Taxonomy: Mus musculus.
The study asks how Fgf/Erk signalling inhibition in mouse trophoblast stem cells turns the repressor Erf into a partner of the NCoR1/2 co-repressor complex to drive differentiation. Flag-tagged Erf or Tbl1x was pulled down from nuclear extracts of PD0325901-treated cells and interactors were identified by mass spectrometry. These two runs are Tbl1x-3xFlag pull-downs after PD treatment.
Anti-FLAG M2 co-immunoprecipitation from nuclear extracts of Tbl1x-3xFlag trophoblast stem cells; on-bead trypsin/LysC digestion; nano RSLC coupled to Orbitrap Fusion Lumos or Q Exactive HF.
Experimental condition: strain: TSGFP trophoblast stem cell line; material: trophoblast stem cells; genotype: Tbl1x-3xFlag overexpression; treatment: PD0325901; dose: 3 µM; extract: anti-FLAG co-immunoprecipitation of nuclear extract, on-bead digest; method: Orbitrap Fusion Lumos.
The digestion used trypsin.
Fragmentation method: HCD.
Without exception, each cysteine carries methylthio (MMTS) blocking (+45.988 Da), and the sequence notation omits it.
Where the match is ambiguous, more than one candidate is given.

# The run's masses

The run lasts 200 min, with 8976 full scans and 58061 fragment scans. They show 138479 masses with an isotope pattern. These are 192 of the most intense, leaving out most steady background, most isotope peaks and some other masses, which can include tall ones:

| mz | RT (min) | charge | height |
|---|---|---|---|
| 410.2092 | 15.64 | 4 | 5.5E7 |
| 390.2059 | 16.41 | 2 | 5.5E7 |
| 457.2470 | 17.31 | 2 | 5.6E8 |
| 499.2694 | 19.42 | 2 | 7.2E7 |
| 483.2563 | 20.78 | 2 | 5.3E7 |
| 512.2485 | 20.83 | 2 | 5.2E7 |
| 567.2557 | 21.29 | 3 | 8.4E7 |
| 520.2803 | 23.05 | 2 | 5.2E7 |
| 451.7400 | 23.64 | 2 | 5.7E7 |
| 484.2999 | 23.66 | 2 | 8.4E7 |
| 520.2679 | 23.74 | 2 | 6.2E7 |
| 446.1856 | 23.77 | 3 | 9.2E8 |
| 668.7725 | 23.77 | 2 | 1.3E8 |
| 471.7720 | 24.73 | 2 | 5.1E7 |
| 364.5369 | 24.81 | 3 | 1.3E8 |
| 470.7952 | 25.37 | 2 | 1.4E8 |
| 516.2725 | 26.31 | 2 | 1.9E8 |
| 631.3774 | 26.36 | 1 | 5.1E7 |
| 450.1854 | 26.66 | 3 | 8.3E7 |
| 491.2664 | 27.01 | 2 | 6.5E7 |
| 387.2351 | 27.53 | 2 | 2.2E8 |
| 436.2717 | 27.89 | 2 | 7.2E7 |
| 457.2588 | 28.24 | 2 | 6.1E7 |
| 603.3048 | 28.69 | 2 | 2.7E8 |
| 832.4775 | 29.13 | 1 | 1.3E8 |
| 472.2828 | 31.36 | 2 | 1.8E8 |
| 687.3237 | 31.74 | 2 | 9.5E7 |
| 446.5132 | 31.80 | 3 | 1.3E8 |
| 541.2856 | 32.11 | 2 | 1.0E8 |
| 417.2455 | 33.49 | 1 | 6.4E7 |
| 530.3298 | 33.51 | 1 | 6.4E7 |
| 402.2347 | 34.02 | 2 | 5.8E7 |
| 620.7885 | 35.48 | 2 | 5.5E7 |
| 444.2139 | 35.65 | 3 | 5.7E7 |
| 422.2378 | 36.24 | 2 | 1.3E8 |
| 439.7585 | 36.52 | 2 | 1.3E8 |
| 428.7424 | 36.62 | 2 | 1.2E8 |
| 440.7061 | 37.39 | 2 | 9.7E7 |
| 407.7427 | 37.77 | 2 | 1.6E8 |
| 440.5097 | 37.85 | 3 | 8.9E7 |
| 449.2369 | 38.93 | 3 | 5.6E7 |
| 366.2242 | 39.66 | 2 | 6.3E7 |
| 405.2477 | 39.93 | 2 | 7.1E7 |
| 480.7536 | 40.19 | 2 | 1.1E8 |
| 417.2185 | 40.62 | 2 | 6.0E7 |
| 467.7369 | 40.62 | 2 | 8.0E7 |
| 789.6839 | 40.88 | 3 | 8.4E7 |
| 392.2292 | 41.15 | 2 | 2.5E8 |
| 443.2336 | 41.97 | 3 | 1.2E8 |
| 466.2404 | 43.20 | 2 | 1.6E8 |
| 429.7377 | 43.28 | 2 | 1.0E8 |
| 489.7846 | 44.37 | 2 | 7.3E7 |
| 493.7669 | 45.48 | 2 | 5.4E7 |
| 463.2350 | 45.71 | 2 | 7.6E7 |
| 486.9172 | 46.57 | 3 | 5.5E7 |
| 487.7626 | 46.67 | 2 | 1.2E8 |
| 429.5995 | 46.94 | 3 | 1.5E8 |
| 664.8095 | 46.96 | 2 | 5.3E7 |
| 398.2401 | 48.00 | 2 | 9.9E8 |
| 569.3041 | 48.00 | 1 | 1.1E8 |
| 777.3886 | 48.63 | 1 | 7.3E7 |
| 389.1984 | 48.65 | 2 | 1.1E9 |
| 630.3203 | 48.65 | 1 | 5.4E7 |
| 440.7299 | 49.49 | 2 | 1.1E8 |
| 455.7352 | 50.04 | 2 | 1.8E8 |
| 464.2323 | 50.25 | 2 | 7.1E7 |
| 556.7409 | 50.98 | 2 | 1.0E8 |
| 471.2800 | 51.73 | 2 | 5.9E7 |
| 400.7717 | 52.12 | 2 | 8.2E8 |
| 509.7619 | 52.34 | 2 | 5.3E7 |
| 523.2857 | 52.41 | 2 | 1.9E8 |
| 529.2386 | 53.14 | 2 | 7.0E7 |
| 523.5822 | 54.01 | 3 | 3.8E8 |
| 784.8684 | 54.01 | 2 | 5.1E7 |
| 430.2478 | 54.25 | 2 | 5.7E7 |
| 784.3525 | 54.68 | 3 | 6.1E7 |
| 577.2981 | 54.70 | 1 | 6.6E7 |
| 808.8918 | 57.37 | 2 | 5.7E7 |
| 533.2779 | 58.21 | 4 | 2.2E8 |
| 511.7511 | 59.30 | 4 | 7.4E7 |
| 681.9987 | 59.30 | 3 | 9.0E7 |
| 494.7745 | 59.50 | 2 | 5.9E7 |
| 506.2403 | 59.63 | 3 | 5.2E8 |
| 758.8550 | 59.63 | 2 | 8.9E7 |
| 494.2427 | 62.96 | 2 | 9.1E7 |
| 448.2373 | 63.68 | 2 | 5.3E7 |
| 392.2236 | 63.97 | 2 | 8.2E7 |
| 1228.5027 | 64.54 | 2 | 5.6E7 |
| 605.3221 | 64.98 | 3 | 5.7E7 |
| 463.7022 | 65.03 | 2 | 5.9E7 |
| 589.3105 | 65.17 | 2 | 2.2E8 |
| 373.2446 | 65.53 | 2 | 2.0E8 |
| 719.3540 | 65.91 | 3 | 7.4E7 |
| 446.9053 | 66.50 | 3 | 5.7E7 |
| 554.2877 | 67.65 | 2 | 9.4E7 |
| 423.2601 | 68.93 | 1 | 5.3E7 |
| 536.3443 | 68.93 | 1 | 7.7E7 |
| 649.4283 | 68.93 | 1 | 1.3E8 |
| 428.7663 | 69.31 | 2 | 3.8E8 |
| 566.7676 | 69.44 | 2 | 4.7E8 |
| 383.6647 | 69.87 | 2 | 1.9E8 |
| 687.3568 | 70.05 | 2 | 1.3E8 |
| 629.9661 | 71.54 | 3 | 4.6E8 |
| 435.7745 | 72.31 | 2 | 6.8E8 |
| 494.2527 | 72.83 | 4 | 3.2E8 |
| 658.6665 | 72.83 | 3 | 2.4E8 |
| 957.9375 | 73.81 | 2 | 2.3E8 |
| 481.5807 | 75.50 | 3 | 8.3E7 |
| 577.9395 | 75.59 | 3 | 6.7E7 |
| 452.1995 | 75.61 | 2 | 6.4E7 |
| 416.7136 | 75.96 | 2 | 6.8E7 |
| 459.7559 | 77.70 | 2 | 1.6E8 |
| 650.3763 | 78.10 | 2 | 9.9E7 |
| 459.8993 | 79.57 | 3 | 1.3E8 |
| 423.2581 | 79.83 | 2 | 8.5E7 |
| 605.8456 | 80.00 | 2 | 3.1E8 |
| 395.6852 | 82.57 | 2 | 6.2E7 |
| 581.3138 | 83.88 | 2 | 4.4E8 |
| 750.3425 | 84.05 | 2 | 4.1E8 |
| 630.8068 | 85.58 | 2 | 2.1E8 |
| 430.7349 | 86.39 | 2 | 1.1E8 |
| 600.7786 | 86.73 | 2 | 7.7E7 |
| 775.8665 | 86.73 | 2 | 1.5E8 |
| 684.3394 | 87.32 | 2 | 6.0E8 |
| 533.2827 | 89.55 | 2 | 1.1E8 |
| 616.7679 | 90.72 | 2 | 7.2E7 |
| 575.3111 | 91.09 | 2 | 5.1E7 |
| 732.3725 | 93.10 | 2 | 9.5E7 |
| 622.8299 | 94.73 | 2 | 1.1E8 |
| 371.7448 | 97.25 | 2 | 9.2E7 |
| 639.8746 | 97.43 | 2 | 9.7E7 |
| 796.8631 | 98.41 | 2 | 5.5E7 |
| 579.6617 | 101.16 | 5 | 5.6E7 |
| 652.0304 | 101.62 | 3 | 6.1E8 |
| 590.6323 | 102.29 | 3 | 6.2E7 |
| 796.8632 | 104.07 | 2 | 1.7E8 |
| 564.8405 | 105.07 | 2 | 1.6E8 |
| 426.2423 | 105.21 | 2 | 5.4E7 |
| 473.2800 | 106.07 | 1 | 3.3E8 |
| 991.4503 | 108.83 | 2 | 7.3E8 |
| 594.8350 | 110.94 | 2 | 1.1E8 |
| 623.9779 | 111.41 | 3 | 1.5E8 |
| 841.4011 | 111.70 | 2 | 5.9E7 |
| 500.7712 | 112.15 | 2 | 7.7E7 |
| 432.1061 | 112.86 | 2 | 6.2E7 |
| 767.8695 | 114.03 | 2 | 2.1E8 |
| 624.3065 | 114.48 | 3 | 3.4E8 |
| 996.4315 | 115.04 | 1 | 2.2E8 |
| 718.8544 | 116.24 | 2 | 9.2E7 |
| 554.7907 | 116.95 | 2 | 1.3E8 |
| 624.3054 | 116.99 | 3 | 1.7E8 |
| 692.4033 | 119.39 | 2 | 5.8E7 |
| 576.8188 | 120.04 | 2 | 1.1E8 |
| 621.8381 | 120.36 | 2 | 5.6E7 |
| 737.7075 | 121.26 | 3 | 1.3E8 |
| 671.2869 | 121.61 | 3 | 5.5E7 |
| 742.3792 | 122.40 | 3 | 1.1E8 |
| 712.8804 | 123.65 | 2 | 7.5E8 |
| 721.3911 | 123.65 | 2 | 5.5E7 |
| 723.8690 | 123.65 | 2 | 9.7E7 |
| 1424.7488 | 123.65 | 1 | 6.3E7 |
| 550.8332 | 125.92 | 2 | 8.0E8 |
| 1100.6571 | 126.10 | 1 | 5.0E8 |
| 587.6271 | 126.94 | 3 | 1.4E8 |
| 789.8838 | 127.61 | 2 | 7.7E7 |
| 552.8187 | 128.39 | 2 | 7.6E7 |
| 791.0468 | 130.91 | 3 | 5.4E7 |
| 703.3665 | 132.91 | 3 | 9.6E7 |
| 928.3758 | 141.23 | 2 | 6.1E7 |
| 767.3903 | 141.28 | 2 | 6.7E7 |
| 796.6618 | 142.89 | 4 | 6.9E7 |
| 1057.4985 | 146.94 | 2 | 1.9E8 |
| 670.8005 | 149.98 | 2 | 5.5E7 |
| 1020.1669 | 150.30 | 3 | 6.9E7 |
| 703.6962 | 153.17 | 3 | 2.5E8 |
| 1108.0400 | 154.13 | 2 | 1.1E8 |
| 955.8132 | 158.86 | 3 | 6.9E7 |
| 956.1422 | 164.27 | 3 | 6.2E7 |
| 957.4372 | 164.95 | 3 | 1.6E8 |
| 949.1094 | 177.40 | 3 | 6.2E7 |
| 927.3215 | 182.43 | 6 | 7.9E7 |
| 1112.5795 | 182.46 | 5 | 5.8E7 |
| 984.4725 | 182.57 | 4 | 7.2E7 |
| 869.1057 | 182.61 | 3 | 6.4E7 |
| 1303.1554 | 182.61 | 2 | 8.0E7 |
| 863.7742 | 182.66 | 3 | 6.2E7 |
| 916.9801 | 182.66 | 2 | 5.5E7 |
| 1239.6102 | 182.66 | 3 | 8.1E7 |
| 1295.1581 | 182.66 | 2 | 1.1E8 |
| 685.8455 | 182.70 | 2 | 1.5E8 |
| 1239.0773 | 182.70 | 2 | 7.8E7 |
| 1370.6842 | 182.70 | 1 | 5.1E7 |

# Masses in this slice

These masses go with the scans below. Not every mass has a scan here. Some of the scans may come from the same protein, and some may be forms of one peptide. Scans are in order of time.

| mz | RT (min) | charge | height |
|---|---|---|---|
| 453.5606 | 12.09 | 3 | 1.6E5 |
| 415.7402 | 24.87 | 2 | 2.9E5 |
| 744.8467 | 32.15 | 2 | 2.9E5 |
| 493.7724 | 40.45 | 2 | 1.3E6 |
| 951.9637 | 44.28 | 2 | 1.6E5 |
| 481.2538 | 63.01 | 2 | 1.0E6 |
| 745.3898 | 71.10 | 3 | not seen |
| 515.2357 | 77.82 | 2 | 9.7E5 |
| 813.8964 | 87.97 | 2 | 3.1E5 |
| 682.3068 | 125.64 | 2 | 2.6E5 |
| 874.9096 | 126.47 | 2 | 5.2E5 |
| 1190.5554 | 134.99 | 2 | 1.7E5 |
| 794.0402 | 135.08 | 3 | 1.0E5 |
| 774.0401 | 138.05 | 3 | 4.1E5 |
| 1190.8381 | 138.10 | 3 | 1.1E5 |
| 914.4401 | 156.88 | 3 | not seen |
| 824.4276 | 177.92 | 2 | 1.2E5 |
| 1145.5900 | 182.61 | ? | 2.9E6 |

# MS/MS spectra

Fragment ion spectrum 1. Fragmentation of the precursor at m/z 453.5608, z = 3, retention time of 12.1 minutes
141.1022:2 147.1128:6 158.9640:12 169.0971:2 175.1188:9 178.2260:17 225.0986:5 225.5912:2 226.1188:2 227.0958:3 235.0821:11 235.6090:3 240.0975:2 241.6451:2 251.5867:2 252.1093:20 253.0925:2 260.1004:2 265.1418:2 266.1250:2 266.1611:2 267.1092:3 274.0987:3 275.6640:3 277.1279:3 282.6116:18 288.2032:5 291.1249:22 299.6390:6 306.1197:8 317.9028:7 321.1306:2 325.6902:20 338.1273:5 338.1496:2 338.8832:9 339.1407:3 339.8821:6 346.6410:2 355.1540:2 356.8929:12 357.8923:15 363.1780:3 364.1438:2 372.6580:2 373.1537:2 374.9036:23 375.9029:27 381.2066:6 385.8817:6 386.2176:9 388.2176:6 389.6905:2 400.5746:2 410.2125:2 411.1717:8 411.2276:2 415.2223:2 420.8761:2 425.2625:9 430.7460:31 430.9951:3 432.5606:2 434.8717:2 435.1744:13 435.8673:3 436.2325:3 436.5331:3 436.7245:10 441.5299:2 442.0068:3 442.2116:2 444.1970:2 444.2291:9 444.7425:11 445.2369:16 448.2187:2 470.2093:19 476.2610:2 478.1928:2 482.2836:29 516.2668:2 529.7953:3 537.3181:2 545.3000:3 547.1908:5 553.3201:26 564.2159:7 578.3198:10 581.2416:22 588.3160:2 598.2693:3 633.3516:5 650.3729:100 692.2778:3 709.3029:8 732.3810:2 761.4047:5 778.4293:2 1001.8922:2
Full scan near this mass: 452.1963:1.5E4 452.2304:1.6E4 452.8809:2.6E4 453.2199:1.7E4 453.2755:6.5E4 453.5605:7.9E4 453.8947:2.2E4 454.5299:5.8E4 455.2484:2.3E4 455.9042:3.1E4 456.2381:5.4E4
Top candidate: NHSNQQPAGHLR
P(correct): 99%
Matched peaks:
650.3729	y6
482.2836	y4
553.3201	y5
581.2416	b5
291.1249	b5^2
325.6902	y6^2
252.1093	b2
282.6116	b5-NH3^2
445.2369	y8-NH3^2
435.1744	b4-H2O
235.0821	b2-NH3
175.1188	y1
425.2625	y3
709.3029	b6
564.2159	b5-NH3
381.2066	y7-NH3^2
761.4047	y7-NH3
633.3516	y6-NH3
225.0986	HS internal
288.2032	y2
227.0958	b4^2
692.2778	b6-NH3
363.1780	PAGH internal
339.1407	b3
226.1188	QP internal
169.0971	PA internal
778.4293	y7
476.2610	PAGHL internal
355.1540	b6^2
346.6410	b6-NH3^2
321.1306	b3-H2O
141.1022	PA-CO internal
241.6451	y4^2
266.1250	AGH internal

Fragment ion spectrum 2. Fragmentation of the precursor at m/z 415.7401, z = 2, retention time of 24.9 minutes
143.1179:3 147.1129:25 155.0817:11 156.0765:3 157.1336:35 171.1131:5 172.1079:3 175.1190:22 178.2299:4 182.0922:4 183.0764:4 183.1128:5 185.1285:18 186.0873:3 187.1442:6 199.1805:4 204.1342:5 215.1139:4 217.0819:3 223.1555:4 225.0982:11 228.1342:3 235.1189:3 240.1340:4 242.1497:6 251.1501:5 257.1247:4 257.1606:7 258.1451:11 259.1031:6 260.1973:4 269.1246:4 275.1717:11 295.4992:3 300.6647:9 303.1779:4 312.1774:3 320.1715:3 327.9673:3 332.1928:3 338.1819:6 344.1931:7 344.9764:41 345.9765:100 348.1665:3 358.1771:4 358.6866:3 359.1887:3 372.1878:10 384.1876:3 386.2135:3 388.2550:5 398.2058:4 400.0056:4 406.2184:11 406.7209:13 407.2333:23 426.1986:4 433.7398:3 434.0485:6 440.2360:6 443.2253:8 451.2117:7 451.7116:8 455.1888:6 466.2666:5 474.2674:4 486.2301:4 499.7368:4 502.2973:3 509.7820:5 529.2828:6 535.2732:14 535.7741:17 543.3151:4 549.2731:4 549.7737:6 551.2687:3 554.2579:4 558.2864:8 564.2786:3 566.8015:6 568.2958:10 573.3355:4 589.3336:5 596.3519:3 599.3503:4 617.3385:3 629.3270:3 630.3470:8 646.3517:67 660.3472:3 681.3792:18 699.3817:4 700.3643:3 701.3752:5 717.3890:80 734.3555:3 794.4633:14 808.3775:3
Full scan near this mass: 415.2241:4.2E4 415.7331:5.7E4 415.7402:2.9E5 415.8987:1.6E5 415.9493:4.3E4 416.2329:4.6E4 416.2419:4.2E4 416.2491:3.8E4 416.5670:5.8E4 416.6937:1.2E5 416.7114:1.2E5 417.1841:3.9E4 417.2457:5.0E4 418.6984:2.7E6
Top candidate: IAGSNLQK
P(correct): 99%
Matched peaks:
717.3890	y7
646.3517	y6
157.1336	a2
147.1129	y1
185.1285	b2
275.1717	y2
258.1451	y2-NH3
372.1878	GSNL internal
443.2253	b5
257.1606	y2-H2O
242.1497	b3
259.1031	GSN internal
388.2550	y3
589.3336	y5
426.1986	b5-NH3
699.3817	y7-H2O
502.2973	y4
700.3643	y7-NH3
629.3270	y6-NH3

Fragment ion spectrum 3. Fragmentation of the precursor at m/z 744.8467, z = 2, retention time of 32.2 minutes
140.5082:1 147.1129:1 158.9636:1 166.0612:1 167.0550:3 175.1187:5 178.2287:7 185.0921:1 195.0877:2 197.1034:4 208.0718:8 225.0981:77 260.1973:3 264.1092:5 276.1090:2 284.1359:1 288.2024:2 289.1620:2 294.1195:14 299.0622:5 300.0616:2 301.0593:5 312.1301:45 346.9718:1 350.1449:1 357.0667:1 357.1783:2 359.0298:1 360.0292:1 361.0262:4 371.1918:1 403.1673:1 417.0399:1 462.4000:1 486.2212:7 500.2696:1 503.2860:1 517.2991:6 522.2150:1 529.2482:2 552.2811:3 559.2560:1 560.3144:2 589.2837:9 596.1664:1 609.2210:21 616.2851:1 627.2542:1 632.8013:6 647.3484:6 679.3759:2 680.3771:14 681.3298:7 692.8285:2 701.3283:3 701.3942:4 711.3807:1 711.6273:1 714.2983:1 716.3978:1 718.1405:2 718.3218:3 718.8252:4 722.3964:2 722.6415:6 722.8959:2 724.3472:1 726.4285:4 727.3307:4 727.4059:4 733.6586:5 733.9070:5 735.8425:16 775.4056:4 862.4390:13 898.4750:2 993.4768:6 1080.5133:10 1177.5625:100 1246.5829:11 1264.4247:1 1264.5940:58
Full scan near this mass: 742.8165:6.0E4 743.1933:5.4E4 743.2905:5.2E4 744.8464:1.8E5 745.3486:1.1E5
Top candidate: SHSPSMSQSGSQLR
P(correct): 99%
Matched peaks:
1177.5625	y11
225.0981	b2
1264.5940	y12
312.1301	b3
735.8425	precursor-H2O^2
294.1195	b3-H2O
862.4390	y8
1246.5829	y12-H2O
1080.5133	y10
589.2837	y11^2
647.3484	y6
993.4768	y9
632.8013	y12^2
175.1187	y1
775.4056	y7
197.1034	a2
701.3283	y13^2
560.3144	y5
288.2024	y2
627.2542	b6
185.0921	SP internal
403.1673	SPSM internal
284.1359	a3

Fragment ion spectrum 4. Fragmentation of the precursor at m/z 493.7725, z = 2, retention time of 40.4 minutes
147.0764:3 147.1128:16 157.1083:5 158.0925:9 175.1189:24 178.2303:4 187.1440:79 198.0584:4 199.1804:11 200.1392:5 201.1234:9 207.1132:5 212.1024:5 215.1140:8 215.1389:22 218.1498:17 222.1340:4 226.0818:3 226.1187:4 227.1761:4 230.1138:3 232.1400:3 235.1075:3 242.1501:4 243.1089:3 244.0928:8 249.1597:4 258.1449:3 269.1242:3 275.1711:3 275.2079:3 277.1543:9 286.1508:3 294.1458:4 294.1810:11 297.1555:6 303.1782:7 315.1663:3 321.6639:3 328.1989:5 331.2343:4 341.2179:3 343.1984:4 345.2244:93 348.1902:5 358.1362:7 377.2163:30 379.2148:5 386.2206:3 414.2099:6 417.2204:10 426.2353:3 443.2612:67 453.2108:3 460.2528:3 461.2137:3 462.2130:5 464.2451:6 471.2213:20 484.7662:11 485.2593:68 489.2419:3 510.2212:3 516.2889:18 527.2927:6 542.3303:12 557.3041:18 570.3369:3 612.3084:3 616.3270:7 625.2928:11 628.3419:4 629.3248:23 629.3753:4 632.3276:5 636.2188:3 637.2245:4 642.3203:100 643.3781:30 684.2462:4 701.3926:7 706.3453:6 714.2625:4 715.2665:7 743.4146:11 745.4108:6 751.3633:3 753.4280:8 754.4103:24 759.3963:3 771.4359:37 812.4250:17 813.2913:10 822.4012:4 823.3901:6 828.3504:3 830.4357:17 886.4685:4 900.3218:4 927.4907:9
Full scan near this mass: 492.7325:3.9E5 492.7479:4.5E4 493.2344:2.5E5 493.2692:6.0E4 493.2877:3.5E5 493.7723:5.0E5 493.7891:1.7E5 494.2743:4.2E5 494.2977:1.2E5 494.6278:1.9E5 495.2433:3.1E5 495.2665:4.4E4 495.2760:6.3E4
Top candidate: REQLDLGR
P(correct): 99%
Matched peaks:
642.3203	b5
345.2244	y3
485.2593	precursor-NH3^2
175.1189	y1
830.4357	y7
812.4250	b7
484.7662	precursor-H2O^2
625.2928	b5-NH3
158.0925	y1-NH3
215.1140	y2-NH3
701.3926	y6
527.2927	b4
414.2099	b3
157.1083	y1-H2O
328.1989	y3-NH3
232.1400	y2
460.2528	y4
286.1508	b2
269.1242	b2-NH3
321.6639	b5^2

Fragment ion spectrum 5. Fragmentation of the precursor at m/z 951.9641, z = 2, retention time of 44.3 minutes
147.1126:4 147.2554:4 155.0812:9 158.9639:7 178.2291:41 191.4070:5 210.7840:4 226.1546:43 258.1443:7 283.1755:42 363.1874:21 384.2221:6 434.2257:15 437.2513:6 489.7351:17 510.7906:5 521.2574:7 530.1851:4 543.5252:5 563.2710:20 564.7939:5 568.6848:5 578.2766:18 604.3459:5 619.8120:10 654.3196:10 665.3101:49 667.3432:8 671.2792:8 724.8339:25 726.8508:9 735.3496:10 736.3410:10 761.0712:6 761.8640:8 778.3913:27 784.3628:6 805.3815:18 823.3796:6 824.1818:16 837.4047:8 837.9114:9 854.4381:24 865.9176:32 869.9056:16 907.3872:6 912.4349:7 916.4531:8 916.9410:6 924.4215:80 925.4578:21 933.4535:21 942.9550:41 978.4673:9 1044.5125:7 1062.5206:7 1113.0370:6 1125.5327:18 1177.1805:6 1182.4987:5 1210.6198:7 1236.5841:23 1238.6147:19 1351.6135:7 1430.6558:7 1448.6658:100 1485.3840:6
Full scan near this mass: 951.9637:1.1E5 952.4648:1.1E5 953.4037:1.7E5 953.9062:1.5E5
Top candidate: ATGPKPDSSHFISGSASEK
P(correct): 99%
Matched peaks:
1448.6658	y14
665.3101	y7
226.1546	PK internal
283.1755	GPK internal
942.9550	precursor-H2O^2
865.9176	y17^2
778.3913	y8
724.8339	y14^2
1236.5841	y12
363.1874	y3
925.4578	y9
563.2710	b11^2
1238.6147	b12
1125.5327	b11
578.2766	y6
805.3815	b17-H2O^2
489.7351	b10^2
869.9056	b18-H2O^2
434.2257	y4
619.8120	b12^2
735.3496	b15^2
654.3196	b13-H2O^2
978.4673	b10
837.9114	y16^2 iso1
726.8508	b15-NH3^2
155.0812	b2-H2O
761.8640	b16-H2O^2
671.2792	PDSSHF internal
837.4047	y16^2
667.3432	b7
916.4531	y18^2
258.1443	y2-H2O
1062.5206	y10
521.2574	y5
1210.6198	a12
1430.6558	y14-H2O
1044.5125	y10-H2O
1351.6135	y13
384.2221	TGPK internal
437.2513	b5-H2O
147.1126	y1

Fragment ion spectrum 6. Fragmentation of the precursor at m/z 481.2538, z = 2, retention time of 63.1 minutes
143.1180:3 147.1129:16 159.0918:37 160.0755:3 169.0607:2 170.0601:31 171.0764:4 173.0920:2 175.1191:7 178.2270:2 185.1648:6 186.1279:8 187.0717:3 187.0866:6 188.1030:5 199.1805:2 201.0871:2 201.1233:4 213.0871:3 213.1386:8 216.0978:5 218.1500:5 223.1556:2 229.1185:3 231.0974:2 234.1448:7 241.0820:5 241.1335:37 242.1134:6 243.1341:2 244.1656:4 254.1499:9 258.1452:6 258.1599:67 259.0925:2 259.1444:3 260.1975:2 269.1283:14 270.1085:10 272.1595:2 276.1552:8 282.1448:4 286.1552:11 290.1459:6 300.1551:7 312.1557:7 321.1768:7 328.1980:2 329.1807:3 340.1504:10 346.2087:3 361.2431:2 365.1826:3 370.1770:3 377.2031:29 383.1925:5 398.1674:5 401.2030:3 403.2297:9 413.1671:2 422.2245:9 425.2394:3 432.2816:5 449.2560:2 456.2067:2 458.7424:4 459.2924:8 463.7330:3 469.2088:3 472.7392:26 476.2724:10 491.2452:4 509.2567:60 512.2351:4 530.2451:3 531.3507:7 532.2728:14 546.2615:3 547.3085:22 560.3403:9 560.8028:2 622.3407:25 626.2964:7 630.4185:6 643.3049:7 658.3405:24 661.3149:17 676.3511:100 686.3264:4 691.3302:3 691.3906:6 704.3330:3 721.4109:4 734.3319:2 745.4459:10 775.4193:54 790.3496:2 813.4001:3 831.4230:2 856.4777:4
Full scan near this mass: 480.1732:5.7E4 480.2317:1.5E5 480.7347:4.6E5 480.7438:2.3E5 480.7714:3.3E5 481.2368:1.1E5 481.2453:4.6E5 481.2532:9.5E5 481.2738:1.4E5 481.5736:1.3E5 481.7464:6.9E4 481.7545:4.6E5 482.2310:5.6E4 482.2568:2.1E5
Top candidate: WVEAVTEK
P(correct): 99%
Matched peaks:
676.3511	y6
258.1599	a2
775.4193	y7
159.0918	Imm-W
377.2031	y3
472.7392	precursor-NH3^2
658.3405	y6-H2O
547.3085	y5
147.1129	y1
286.1552	b2
476.2724	y4
254.1499	AVT-H2O internal
276.1552	y2
300.1551	VEA internal
258.1452	y2-H2O
201.1233	VT internal
282.1448	VEA-H2O internal
401.2030	EAVT internal
213.0871	TE-H2O internal
229.1185	VE internal
201.0871	EA internal
231.0974	TE internal
272.1595	AVT internal
173.0920	EA-CO internal

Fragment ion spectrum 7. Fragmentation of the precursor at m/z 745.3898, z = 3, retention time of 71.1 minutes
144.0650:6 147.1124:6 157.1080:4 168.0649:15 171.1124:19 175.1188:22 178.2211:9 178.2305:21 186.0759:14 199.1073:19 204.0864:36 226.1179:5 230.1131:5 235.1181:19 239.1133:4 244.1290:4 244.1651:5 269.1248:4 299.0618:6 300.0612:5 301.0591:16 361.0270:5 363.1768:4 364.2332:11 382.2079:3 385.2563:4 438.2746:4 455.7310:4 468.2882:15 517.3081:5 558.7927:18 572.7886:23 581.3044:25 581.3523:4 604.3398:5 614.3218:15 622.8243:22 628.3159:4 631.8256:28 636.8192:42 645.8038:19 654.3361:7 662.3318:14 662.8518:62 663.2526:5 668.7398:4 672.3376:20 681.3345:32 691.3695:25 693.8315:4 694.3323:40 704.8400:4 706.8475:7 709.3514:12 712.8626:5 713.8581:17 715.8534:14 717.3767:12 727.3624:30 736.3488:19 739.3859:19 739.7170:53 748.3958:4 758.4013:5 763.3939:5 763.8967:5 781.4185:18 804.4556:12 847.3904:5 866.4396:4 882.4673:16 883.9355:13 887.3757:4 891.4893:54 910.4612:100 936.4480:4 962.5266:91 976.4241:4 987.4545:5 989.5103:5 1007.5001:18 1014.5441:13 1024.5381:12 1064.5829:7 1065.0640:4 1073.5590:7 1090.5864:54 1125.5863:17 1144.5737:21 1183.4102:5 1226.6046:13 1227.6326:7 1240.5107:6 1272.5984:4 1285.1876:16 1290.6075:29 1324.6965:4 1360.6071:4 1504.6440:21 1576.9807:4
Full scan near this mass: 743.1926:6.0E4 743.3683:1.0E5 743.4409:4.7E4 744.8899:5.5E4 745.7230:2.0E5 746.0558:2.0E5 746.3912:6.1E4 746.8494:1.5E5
Top candidate: RTPLPSEEPHQASLSSTLQR
P(correct): 99%
Matched peaks:
910.4612	b8
962.5266	y9
662.8518	y12^2
1090.5864	y10
891.4893	y8
739.7170	precursor-NH3^3
636.8192	b11^2
691.3695	y6
572.7886	b10^2
175.1188	y1
1144.5737	b10
672.3376	b12^2
199.1073	TP internal
171.1124	TP-CO internal
235.1181	PH internal
739.3859	precursor-H2O^3
781.4185	b7
882.4673	a8
614.3218	y11^2
468.2882	b4
715.8534	b13^2
883.9355	y16^2
804.4556	y7
1073.5590	y10-NH3
706.8475	b13-H2O^2
1227.6326	y11
654.3361	y12-NH3^2
604.3398	y5
763.8967	b14-H2O^2 iso1
517.3081	y4
989.5103	b9-H2O
763.3939	b14-H2O^2
157.1080	y1-H2O
1324.6965	y12
455.7310	b8^2
363.1768	PHQ internal
382.2079	b7-H2O^2

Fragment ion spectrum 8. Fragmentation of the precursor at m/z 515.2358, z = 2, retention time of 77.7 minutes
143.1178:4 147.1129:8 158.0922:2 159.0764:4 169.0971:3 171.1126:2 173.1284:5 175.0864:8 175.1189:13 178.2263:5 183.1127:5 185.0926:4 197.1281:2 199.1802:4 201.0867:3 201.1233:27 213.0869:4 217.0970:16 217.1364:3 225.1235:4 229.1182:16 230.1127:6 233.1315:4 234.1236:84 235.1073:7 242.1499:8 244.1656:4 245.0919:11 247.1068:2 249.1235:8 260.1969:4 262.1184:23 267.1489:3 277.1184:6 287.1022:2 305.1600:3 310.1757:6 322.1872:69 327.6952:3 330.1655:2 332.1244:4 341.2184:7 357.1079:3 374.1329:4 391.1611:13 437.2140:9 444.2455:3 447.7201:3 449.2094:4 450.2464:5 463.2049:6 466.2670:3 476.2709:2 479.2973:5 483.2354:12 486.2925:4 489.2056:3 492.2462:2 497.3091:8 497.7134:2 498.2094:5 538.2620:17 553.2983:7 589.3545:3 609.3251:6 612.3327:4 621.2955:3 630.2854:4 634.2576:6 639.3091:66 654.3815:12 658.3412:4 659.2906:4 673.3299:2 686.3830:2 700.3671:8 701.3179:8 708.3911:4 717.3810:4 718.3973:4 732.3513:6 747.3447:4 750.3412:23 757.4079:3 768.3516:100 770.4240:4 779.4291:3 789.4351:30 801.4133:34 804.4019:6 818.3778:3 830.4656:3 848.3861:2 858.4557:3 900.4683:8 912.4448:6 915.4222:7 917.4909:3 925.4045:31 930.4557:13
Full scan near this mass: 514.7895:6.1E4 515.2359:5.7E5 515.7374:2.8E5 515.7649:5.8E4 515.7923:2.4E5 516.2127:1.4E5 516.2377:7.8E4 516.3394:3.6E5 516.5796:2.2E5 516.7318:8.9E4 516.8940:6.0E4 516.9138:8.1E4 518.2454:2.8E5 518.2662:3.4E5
Top candidate: NFETTDFR
P(correct): 99%
Matched peaks:
768.3516	y6
234.1236	a2
322.1872	y2
639.3091	y5
750.3412	y6-H2O
262.1184	b2
538.2620	y4
175.1189	y1
391.1611	b3
245.0919	b2-NH3
437.2140	y3
249.1235	FE-CO internal
915.4222	y7
277.1184	FE internal
449.2094	y7-H2O^2
374.1329	b3-NH3
621.2955	y5-H2O
305.1600	y2-NH3
158.0922	y1-NH3
Likely interfering peptide: VETFSGVYK, 2+, precursor 515.27. Ions: y1 147.1129, b2 229.1182, y2 310.1757, b3 330.1655, y4 466.2670, y5 553.2983, y6 700.3671, y7 801.4133, y8 930.4557

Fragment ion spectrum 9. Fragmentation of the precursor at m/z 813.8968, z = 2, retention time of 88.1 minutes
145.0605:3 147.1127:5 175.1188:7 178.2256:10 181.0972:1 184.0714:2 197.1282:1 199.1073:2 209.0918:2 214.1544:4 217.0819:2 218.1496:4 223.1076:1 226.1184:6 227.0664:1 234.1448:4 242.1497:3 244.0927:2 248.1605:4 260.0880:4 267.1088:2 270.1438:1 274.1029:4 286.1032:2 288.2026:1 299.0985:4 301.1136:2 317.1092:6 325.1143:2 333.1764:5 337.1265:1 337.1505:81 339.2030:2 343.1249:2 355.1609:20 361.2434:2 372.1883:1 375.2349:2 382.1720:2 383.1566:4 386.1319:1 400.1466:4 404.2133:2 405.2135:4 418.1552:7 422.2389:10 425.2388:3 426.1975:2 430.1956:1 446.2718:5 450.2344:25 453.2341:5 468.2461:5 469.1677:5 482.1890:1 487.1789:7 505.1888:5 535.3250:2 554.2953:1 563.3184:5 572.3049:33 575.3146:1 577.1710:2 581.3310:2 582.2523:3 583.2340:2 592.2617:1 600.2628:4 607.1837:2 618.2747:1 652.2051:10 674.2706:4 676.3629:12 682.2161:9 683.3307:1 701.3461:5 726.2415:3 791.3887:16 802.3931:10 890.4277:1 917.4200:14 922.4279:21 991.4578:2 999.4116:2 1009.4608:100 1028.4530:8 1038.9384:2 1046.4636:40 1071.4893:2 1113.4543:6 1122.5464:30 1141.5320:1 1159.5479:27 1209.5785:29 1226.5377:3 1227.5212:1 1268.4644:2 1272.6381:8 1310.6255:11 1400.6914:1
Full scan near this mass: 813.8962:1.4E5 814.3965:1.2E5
Top candidate: EPQLIEDTEPAADAK
P(correct): 99%
Matched peaks:
337.1505	b3-H2O
1046.4636	y10
572.3049	y6
1159.5479	y11
450.2344	b4-H2O
355.1609	b3
917.4200	y9
802.3931	y8
1272.6381	y12
1028.4530	y10-H2O
226.1184	PQ internal
563.3184	b5-H2O
147.1127	y1
333.1764	y3
468.2461	b4
701.3461	y7
218.1496	y2
214.1544	QL-CO internal
242.1497	QL internal
199.1073	a2
209.0918	b2-H2O
426.1975	PAADA internal
217.0819	DT internal
339.2030	PQL internal
581.3310	b5
404.2133	y4
1141.5320	y11-H2O
1400.6914	y13
683.3307	y7-H2O
554.2953	y6-H2O
Likely interfering peptide: GSGDTSISMDTEASIR, 2+, precursor 813.87. Ions: b2 145.0605, y1 175.1188, y2 288.2026, b4 317.1092, y3 375.2349, b5 418.1552, y4 446.2718, b6 505.1888, y5 575.3146, b7 618.2747, y6 676.3629, y7 791.3887, y8 922.4279, y9 1009.4608, y10 1122.5464, y11 1209.5785, y12 1310.6255

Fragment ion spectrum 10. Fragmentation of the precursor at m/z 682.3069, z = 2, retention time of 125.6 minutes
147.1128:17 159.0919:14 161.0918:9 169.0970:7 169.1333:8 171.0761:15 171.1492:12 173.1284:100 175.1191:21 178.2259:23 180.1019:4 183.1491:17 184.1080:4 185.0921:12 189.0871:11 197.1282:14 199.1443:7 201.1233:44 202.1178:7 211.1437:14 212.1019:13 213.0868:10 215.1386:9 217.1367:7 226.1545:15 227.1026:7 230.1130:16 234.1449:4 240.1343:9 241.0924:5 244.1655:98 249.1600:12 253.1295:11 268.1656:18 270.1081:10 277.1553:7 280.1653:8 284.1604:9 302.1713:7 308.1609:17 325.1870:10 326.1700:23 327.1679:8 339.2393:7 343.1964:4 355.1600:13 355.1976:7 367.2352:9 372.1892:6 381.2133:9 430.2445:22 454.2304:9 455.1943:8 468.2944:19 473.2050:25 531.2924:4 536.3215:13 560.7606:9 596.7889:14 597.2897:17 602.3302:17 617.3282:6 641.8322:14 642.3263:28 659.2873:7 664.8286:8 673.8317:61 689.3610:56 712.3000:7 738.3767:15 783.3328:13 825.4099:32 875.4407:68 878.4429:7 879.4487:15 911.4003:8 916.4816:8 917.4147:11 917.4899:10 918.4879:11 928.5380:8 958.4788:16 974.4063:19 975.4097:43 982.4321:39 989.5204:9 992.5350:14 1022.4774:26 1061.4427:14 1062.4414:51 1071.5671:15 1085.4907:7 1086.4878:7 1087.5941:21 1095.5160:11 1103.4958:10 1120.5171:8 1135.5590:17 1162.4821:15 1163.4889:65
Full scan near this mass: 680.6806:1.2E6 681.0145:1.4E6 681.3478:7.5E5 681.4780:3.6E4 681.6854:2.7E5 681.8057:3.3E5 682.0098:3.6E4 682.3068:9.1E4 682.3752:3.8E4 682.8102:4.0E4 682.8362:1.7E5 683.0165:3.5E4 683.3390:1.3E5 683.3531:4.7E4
Top candidate: SLTSCSSDFTLR at M+1
P(correct): 95%
Matched peaks:
173.1284	a2
1163.4889	y10 iso1
1062.4414	y9 iso1
201.1233	b2
975.4097	y8 iso1
825.4099	y7
175.1191	y1
974.4063	y8
1162.4821	y10
738.3767	y6
1061.4427	y9
536.3215	y4
284.1604	b3-H2O
302.1713	b3

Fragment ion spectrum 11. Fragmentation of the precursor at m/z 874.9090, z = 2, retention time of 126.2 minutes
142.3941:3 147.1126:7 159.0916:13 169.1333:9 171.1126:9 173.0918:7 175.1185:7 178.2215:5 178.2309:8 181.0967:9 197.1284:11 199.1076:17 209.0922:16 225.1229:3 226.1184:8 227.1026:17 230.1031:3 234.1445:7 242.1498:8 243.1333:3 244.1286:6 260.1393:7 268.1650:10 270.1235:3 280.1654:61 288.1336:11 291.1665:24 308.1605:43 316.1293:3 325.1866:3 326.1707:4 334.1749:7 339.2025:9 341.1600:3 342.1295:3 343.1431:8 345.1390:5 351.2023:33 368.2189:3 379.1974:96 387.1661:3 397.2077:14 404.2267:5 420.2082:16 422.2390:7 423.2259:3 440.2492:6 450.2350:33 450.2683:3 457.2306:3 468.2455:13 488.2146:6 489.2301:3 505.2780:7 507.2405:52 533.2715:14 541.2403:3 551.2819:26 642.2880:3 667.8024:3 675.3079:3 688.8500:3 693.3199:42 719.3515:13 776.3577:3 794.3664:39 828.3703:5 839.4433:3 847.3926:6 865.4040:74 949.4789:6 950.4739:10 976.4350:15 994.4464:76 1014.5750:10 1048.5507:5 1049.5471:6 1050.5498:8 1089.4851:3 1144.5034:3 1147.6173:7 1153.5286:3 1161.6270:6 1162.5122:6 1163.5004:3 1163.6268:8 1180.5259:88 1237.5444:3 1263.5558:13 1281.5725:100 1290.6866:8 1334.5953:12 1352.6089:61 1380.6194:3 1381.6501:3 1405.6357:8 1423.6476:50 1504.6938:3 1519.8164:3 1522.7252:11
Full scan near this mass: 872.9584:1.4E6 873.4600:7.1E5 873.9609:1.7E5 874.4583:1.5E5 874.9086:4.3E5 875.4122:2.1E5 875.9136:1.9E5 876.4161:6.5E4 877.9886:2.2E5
Top candidate: EPVAATWEATWSEGSK
P(correct): 99%
Matched peaks:
1281.5725	y11
379.1974	b4-H2O
1180.5259	y10
994.4464	y9
865.4040	y8
1352.6089	y12
507.2405	y5
1423.6476	y13
308.1605	b3-H2O
693.3199	y6
794.3664	y7
450.2350	b5-H2O
551.2819	b6-H2O
291.1665	y3
227.1026	b2
199.1076	a2
209.0922	b2-H2O
420.2082	y4
976.4350	y9-H2O
397.2077	b4
159.0916	Imm-W
468.2455	b5
1263.5558	y11-H2O
1334.5953	y12-H2O
288.1336	TW internal
1522.7252	y14
197.1284	PV internal
268.1650	PVA internal
169.1333	PV-CO internal
171.1126	VA internal
339.2025	PVAA internal
242.1498	VAA internal
1405.6357	y13-H2O
226.1184	AAT-H2O internal
260.1393	TW-CO internal
234.1445	y2
173.0918	AT internal
147.1126	y1
440.2492	a5
1162.5122	y10-H2O
847.3926	y8-H2O
244.1286	AAT internal
488.2146	ATWE internal
326.1707	b3
675.3079	y6-H2O
270.1235	TW-H2O internal
316.1293	WE internal
387.1661	WEA internal
776.3577	y7-H2O
1504.6938	y14-H2O
667.8024	y12-H2O^2
489.2301	y5-H2O
1163.5004	y10-NH3

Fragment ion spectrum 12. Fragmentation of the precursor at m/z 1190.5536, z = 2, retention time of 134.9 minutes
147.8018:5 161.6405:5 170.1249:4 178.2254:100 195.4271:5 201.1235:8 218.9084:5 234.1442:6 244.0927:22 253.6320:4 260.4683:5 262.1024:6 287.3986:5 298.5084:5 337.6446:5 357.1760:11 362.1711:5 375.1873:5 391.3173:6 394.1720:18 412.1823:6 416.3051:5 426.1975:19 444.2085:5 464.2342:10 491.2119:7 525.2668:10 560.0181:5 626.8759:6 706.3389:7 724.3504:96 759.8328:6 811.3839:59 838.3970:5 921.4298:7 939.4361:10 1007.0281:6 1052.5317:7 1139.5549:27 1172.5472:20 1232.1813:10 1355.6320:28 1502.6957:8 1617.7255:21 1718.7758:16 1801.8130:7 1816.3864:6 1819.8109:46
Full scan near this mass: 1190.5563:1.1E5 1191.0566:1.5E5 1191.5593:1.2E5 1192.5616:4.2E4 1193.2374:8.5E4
Top candidate: SSSLSVTTDFSESLQSPYTESK
P(correct): 99%
Matched peaks:
724.3504	y6
811.3839	y7
1819.8109	y16
1355.6320	y12
1139.5549	y10
244.0927	b3-H2O
1617.7255	y14
1718.7758	y15
357.1760	b4-H2O
939.4361	y8
464.2342	y4
201.1235	SL internal
1502.6957	y13
1052.5317	y9
1801.8130	y16-H2O
491.2119	PYTE internal
706.3389	y6-H2O
921.4298	y8-H2O
262.1024	b3
234.1442	y2
375.1873	b4
362.1711	PYT internal
444.2085	b5-H2O

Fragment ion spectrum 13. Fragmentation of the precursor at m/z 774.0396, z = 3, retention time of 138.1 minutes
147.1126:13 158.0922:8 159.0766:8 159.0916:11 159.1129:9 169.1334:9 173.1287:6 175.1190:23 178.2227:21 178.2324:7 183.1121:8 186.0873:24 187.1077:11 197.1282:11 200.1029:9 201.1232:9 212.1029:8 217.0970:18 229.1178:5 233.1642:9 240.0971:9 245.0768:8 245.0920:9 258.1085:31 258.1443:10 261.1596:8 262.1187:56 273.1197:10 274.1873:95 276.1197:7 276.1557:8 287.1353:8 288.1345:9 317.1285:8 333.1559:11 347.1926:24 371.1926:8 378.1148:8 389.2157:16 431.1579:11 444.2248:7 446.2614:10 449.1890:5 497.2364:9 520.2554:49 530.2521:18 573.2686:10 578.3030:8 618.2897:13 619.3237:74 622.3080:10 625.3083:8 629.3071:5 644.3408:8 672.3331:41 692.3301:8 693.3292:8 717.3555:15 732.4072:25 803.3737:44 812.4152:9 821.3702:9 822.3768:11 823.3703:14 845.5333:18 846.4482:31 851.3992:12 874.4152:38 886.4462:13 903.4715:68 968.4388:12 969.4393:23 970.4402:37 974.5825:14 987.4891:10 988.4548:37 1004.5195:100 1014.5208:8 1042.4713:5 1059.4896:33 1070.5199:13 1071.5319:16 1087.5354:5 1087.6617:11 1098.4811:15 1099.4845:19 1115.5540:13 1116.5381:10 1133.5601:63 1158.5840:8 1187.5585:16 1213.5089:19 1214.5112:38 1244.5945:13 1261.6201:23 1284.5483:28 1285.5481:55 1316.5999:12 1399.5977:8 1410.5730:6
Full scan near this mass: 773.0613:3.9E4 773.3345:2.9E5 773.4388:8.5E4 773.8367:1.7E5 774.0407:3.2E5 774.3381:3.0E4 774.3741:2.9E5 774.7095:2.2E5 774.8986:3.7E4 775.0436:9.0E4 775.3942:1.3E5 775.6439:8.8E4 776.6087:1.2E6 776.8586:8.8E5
Top candidate: KWEEVMANAQETGNLVMDVR
P(correct): 99%
Matched peaks:
1004.5195	y9
274.1873	y2
619.3237	y5
903.4715	y8
1133.5601	y10
520.2554	y4
803.3737	b6
672.3331	b5
874.4152	b7
988.4548	b8
970.4402	b8-H2O
1059.4896	b9
846.4482	y7
258.1085	QE internal
732.4072	y6
186.0873	AN internal
175.1190	y1
1261.6201	y11
530.2521	b9^2
1187.5585	b10
389.2157	y3
1244.5945	y11-NH3
886.4462	y8-NH3
1115.5540	y10-H2O
1316.5999	b11
851.3992	b15^2
159.0916	Imm-W
573.2686	b4
622.3080	y11-H2O^2
1116.5381	y10-NH3
987.4891	y9-NH3
273.1197	TGN internal
200.1029	AQ internal
240.0971	QE-H2O internal
201.1232	EV-CO internal
158.0922	b2^2
287.1353	b4^2
644.3408	a5
317.1285	MAN internal
159.0766	TG internal
444.2248	b3
229.1178	EV internal
1042.4713	b9-NH3
Likely interfering peptide: FNADEFEDMVAEK, 2+, precursor 772.83. Ions: y1 147.1126, b2 262.1187, y2 276.1557, b3 333.1559, y3 347.1926, y4 446.2614, y6 692.3301, y7 821.3702, y8 968.4388

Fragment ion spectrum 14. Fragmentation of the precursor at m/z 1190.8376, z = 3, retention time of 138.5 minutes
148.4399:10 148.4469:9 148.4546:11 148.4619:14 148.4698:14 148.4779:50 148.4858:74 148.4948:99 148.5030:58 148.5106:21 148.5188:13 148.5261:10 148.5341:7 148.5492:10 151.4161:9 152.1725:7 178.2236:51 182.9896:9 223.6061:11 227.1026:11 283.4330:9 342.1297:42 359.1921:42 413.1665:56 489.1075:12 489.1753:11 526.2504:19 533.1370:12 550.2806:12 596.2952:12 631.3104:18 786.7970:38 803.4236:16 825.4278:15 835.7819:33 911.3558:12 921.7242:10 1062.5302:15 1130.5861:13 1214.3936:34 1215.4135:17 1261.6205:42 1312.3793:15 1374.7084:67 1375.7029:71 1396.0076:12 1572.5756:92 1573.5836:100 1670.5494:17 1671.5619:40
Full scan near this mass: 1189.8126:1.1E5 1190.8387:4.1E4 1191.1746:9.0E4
Top candidate: unassigned

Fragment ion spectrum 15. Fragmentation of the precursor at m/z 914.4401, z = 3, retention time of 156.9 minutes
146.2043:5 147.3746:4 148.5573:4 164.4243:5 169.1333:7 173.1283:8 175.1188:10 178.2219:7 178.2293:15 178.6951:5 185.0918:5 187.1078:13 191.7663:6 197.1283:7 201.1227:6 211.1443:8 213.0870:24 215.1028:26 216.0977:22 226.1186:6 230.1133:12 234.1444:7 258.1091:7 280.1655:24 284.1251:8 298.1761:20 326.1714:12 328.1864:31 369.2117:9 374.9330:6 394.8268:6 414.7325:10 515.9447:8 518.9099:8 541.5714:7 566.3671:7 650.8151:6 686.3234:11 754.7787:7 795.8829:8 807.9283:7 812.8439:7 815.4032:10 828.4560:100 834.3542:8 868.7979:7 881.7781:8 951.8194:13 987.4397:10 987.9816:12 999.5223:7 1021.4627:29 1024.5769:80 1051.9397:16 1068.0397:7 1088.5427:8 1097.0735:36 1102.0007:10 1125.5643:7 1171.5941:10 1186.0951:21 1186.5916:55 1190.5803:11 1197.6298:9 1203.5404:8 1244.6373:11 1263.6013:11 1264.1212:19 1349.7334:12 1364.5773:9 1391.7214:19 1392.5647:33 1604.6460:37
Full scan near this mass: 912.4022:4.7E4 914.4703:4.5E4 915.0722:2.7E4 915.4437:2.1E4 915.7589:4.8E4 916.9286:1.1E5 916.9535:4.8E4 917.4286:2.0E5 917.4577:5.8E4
Top candidate: SQFFEQGSSDSVAPDLPVPTLSAPSR with a sodium ion in place of a proton (+21.982 Da); the site is not settled
P(correct): 40%
Matched peaks:
828.4560	y8
1024.5769	y10
1604.6460	b15
1392.5647	b13
280.1655	VPT-H2O internal
216.0977	b2
298.1761	VPT internal
326.1714	PDL internal
987.9816	y20^2
1349.7334	y13
1263.6013	y24^2
175.1188	y1
414.7325	y8^2
1364.5773	a13
369.2117	LSAP internal
284.1251	APD internal

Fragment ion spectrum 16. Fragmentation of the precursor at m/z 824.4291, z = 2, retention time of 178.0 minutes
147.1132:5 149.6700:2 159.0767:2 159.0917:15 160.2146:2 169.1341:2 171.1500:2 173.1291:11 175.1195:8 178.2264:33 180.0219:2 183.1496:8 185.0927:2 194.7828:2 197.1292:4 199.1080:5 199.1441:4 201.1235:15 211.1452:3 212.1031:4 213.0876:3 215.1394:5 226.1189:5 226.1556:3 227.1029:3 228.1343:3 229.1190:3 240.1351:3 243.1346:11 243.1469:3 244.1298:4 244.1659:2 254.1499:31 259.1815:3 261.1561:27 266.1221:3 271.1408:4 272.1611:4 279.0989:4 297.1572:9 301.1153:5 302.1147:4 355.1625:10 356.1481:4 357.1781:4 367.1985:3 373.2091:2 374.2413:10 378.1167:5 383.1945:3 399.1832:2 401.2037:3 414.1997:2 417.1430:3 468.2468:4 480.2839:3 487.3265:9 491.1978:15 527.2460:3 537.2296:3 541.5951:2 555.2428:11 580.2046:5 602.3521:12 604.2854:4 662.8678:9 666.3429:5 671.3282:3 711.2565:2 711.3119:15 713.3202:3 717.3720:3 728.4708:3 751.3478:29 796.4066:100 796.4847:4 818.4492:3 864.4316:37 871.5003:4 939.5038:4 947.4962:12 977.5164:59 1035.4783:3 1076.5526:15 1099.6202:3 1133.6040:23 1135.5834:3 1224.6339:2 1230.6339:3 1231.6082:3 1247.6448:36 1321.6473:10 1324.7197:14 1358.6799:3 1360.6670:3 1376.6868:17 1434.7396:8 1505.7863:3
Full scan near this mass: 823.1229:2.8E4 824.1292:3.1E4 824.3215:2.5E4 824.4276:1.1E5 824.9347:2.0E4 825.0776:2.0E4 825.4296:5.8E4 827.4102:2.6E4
Top candidate: ASLENGVLLCDLINK
P(correct): 99%
Matched peaks:
977.5164	y8
864.4316	y7
1247.6448	y11
254.1499	b3-H2O
751.3478	y6
261.1561	y2
1133.6040	y10
1376.6868	y12
491.1978	LLCD internal
602.3521	y5
555.2428	b6-NH3
374.2413	y3
487.3265	y4
147.1132	y1
378.1167	LCD internal
301.1153	ENG internal
271.1408	NGV internal
272.1611	b3
244.1298	y2-NH3
357.1781	LEN internal
1358.6799	y12-H2O
401.2037	b4
1230.6339	y11-NH3
243.1469	y2-H2O
383.1945	b4-H2O
159.0767	b2
373.2091	a4
414.1997	LENG internal
244.1659	a3

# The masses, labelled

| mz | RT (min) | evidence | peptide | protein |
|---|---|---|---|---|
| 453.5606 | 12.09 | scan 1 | NHSNQQPAGHLR | Brca1 |
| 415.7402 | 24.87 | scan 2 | IAGSNLQK | Brca1 |
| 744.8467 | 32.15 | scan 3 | SHSPSMSQSGSQLR | Lmo7 |
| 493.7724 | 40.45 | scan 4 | REQLDLGR | Lmo7 |
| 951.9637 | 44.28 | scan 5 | ATGPKPDSSHFISGSASEK | Lmo7 |
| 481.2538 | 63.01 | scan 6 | WVEAVTEK | Lmo7 |
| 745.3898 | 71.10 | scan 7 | RTPLPSEEPHQASLSSTLQR | Lmo7 |
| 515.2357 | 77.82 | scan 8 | NFETTDFR | Lmo7 |
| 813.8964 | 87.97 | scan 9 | EPQLIEDTEPAADAK | Brca1 |
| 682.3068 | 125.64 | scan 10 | SLTSCSSDFTLR at M+1 | Lmo7 |
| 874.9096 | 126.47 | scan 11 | EPVAATWEATWSEGSK | Lmo7 |
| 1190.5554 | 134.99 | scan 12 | SSSLSVTTDFSESLQSPYTESK | Lmo7 |
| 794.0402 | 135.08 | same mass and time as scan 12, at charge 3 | SSSLSVTTDFSESLQSPYTESK | Lmo7 |
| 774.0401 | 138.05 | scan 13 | KWEEVMANAQETGNLVMDVR | Lmo7 |
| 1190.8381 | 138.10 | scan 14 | unknown | - |
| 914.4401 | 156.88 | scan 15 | SQFFEQGSSDSVAPDLPVPTLSAPSR, carrying a sodium ion in place of a proton (+21.982 Da) at an undetermined site (only a guess) | Lmo7, if the peptide is right |
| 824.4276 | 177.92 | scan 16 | ASLENGVLLCDLINK | Lmo7 |
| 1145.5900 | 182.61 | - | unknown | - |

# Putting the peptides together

- Scans 1, 2 and 9: 3 peptides of Breast cancer type 1 susceptibility protein homolog (Brca1, P48754). These scans cover residues 551-558 and 646-672 of its 1812 residues.
- Scans 3, 4, 5, 6, 7, 8, 10, 11, 12, 13 and 16: 11 peptides of LIM domain only 7 (Lmo7, E9PYF4). These scans cover residues 21-51, 205-216, 849-868, 943-969, 1097-1116, 1141-1162, 1287-1302 and 1607-1620 of its 1699 residues. Scan 15 may belong here too.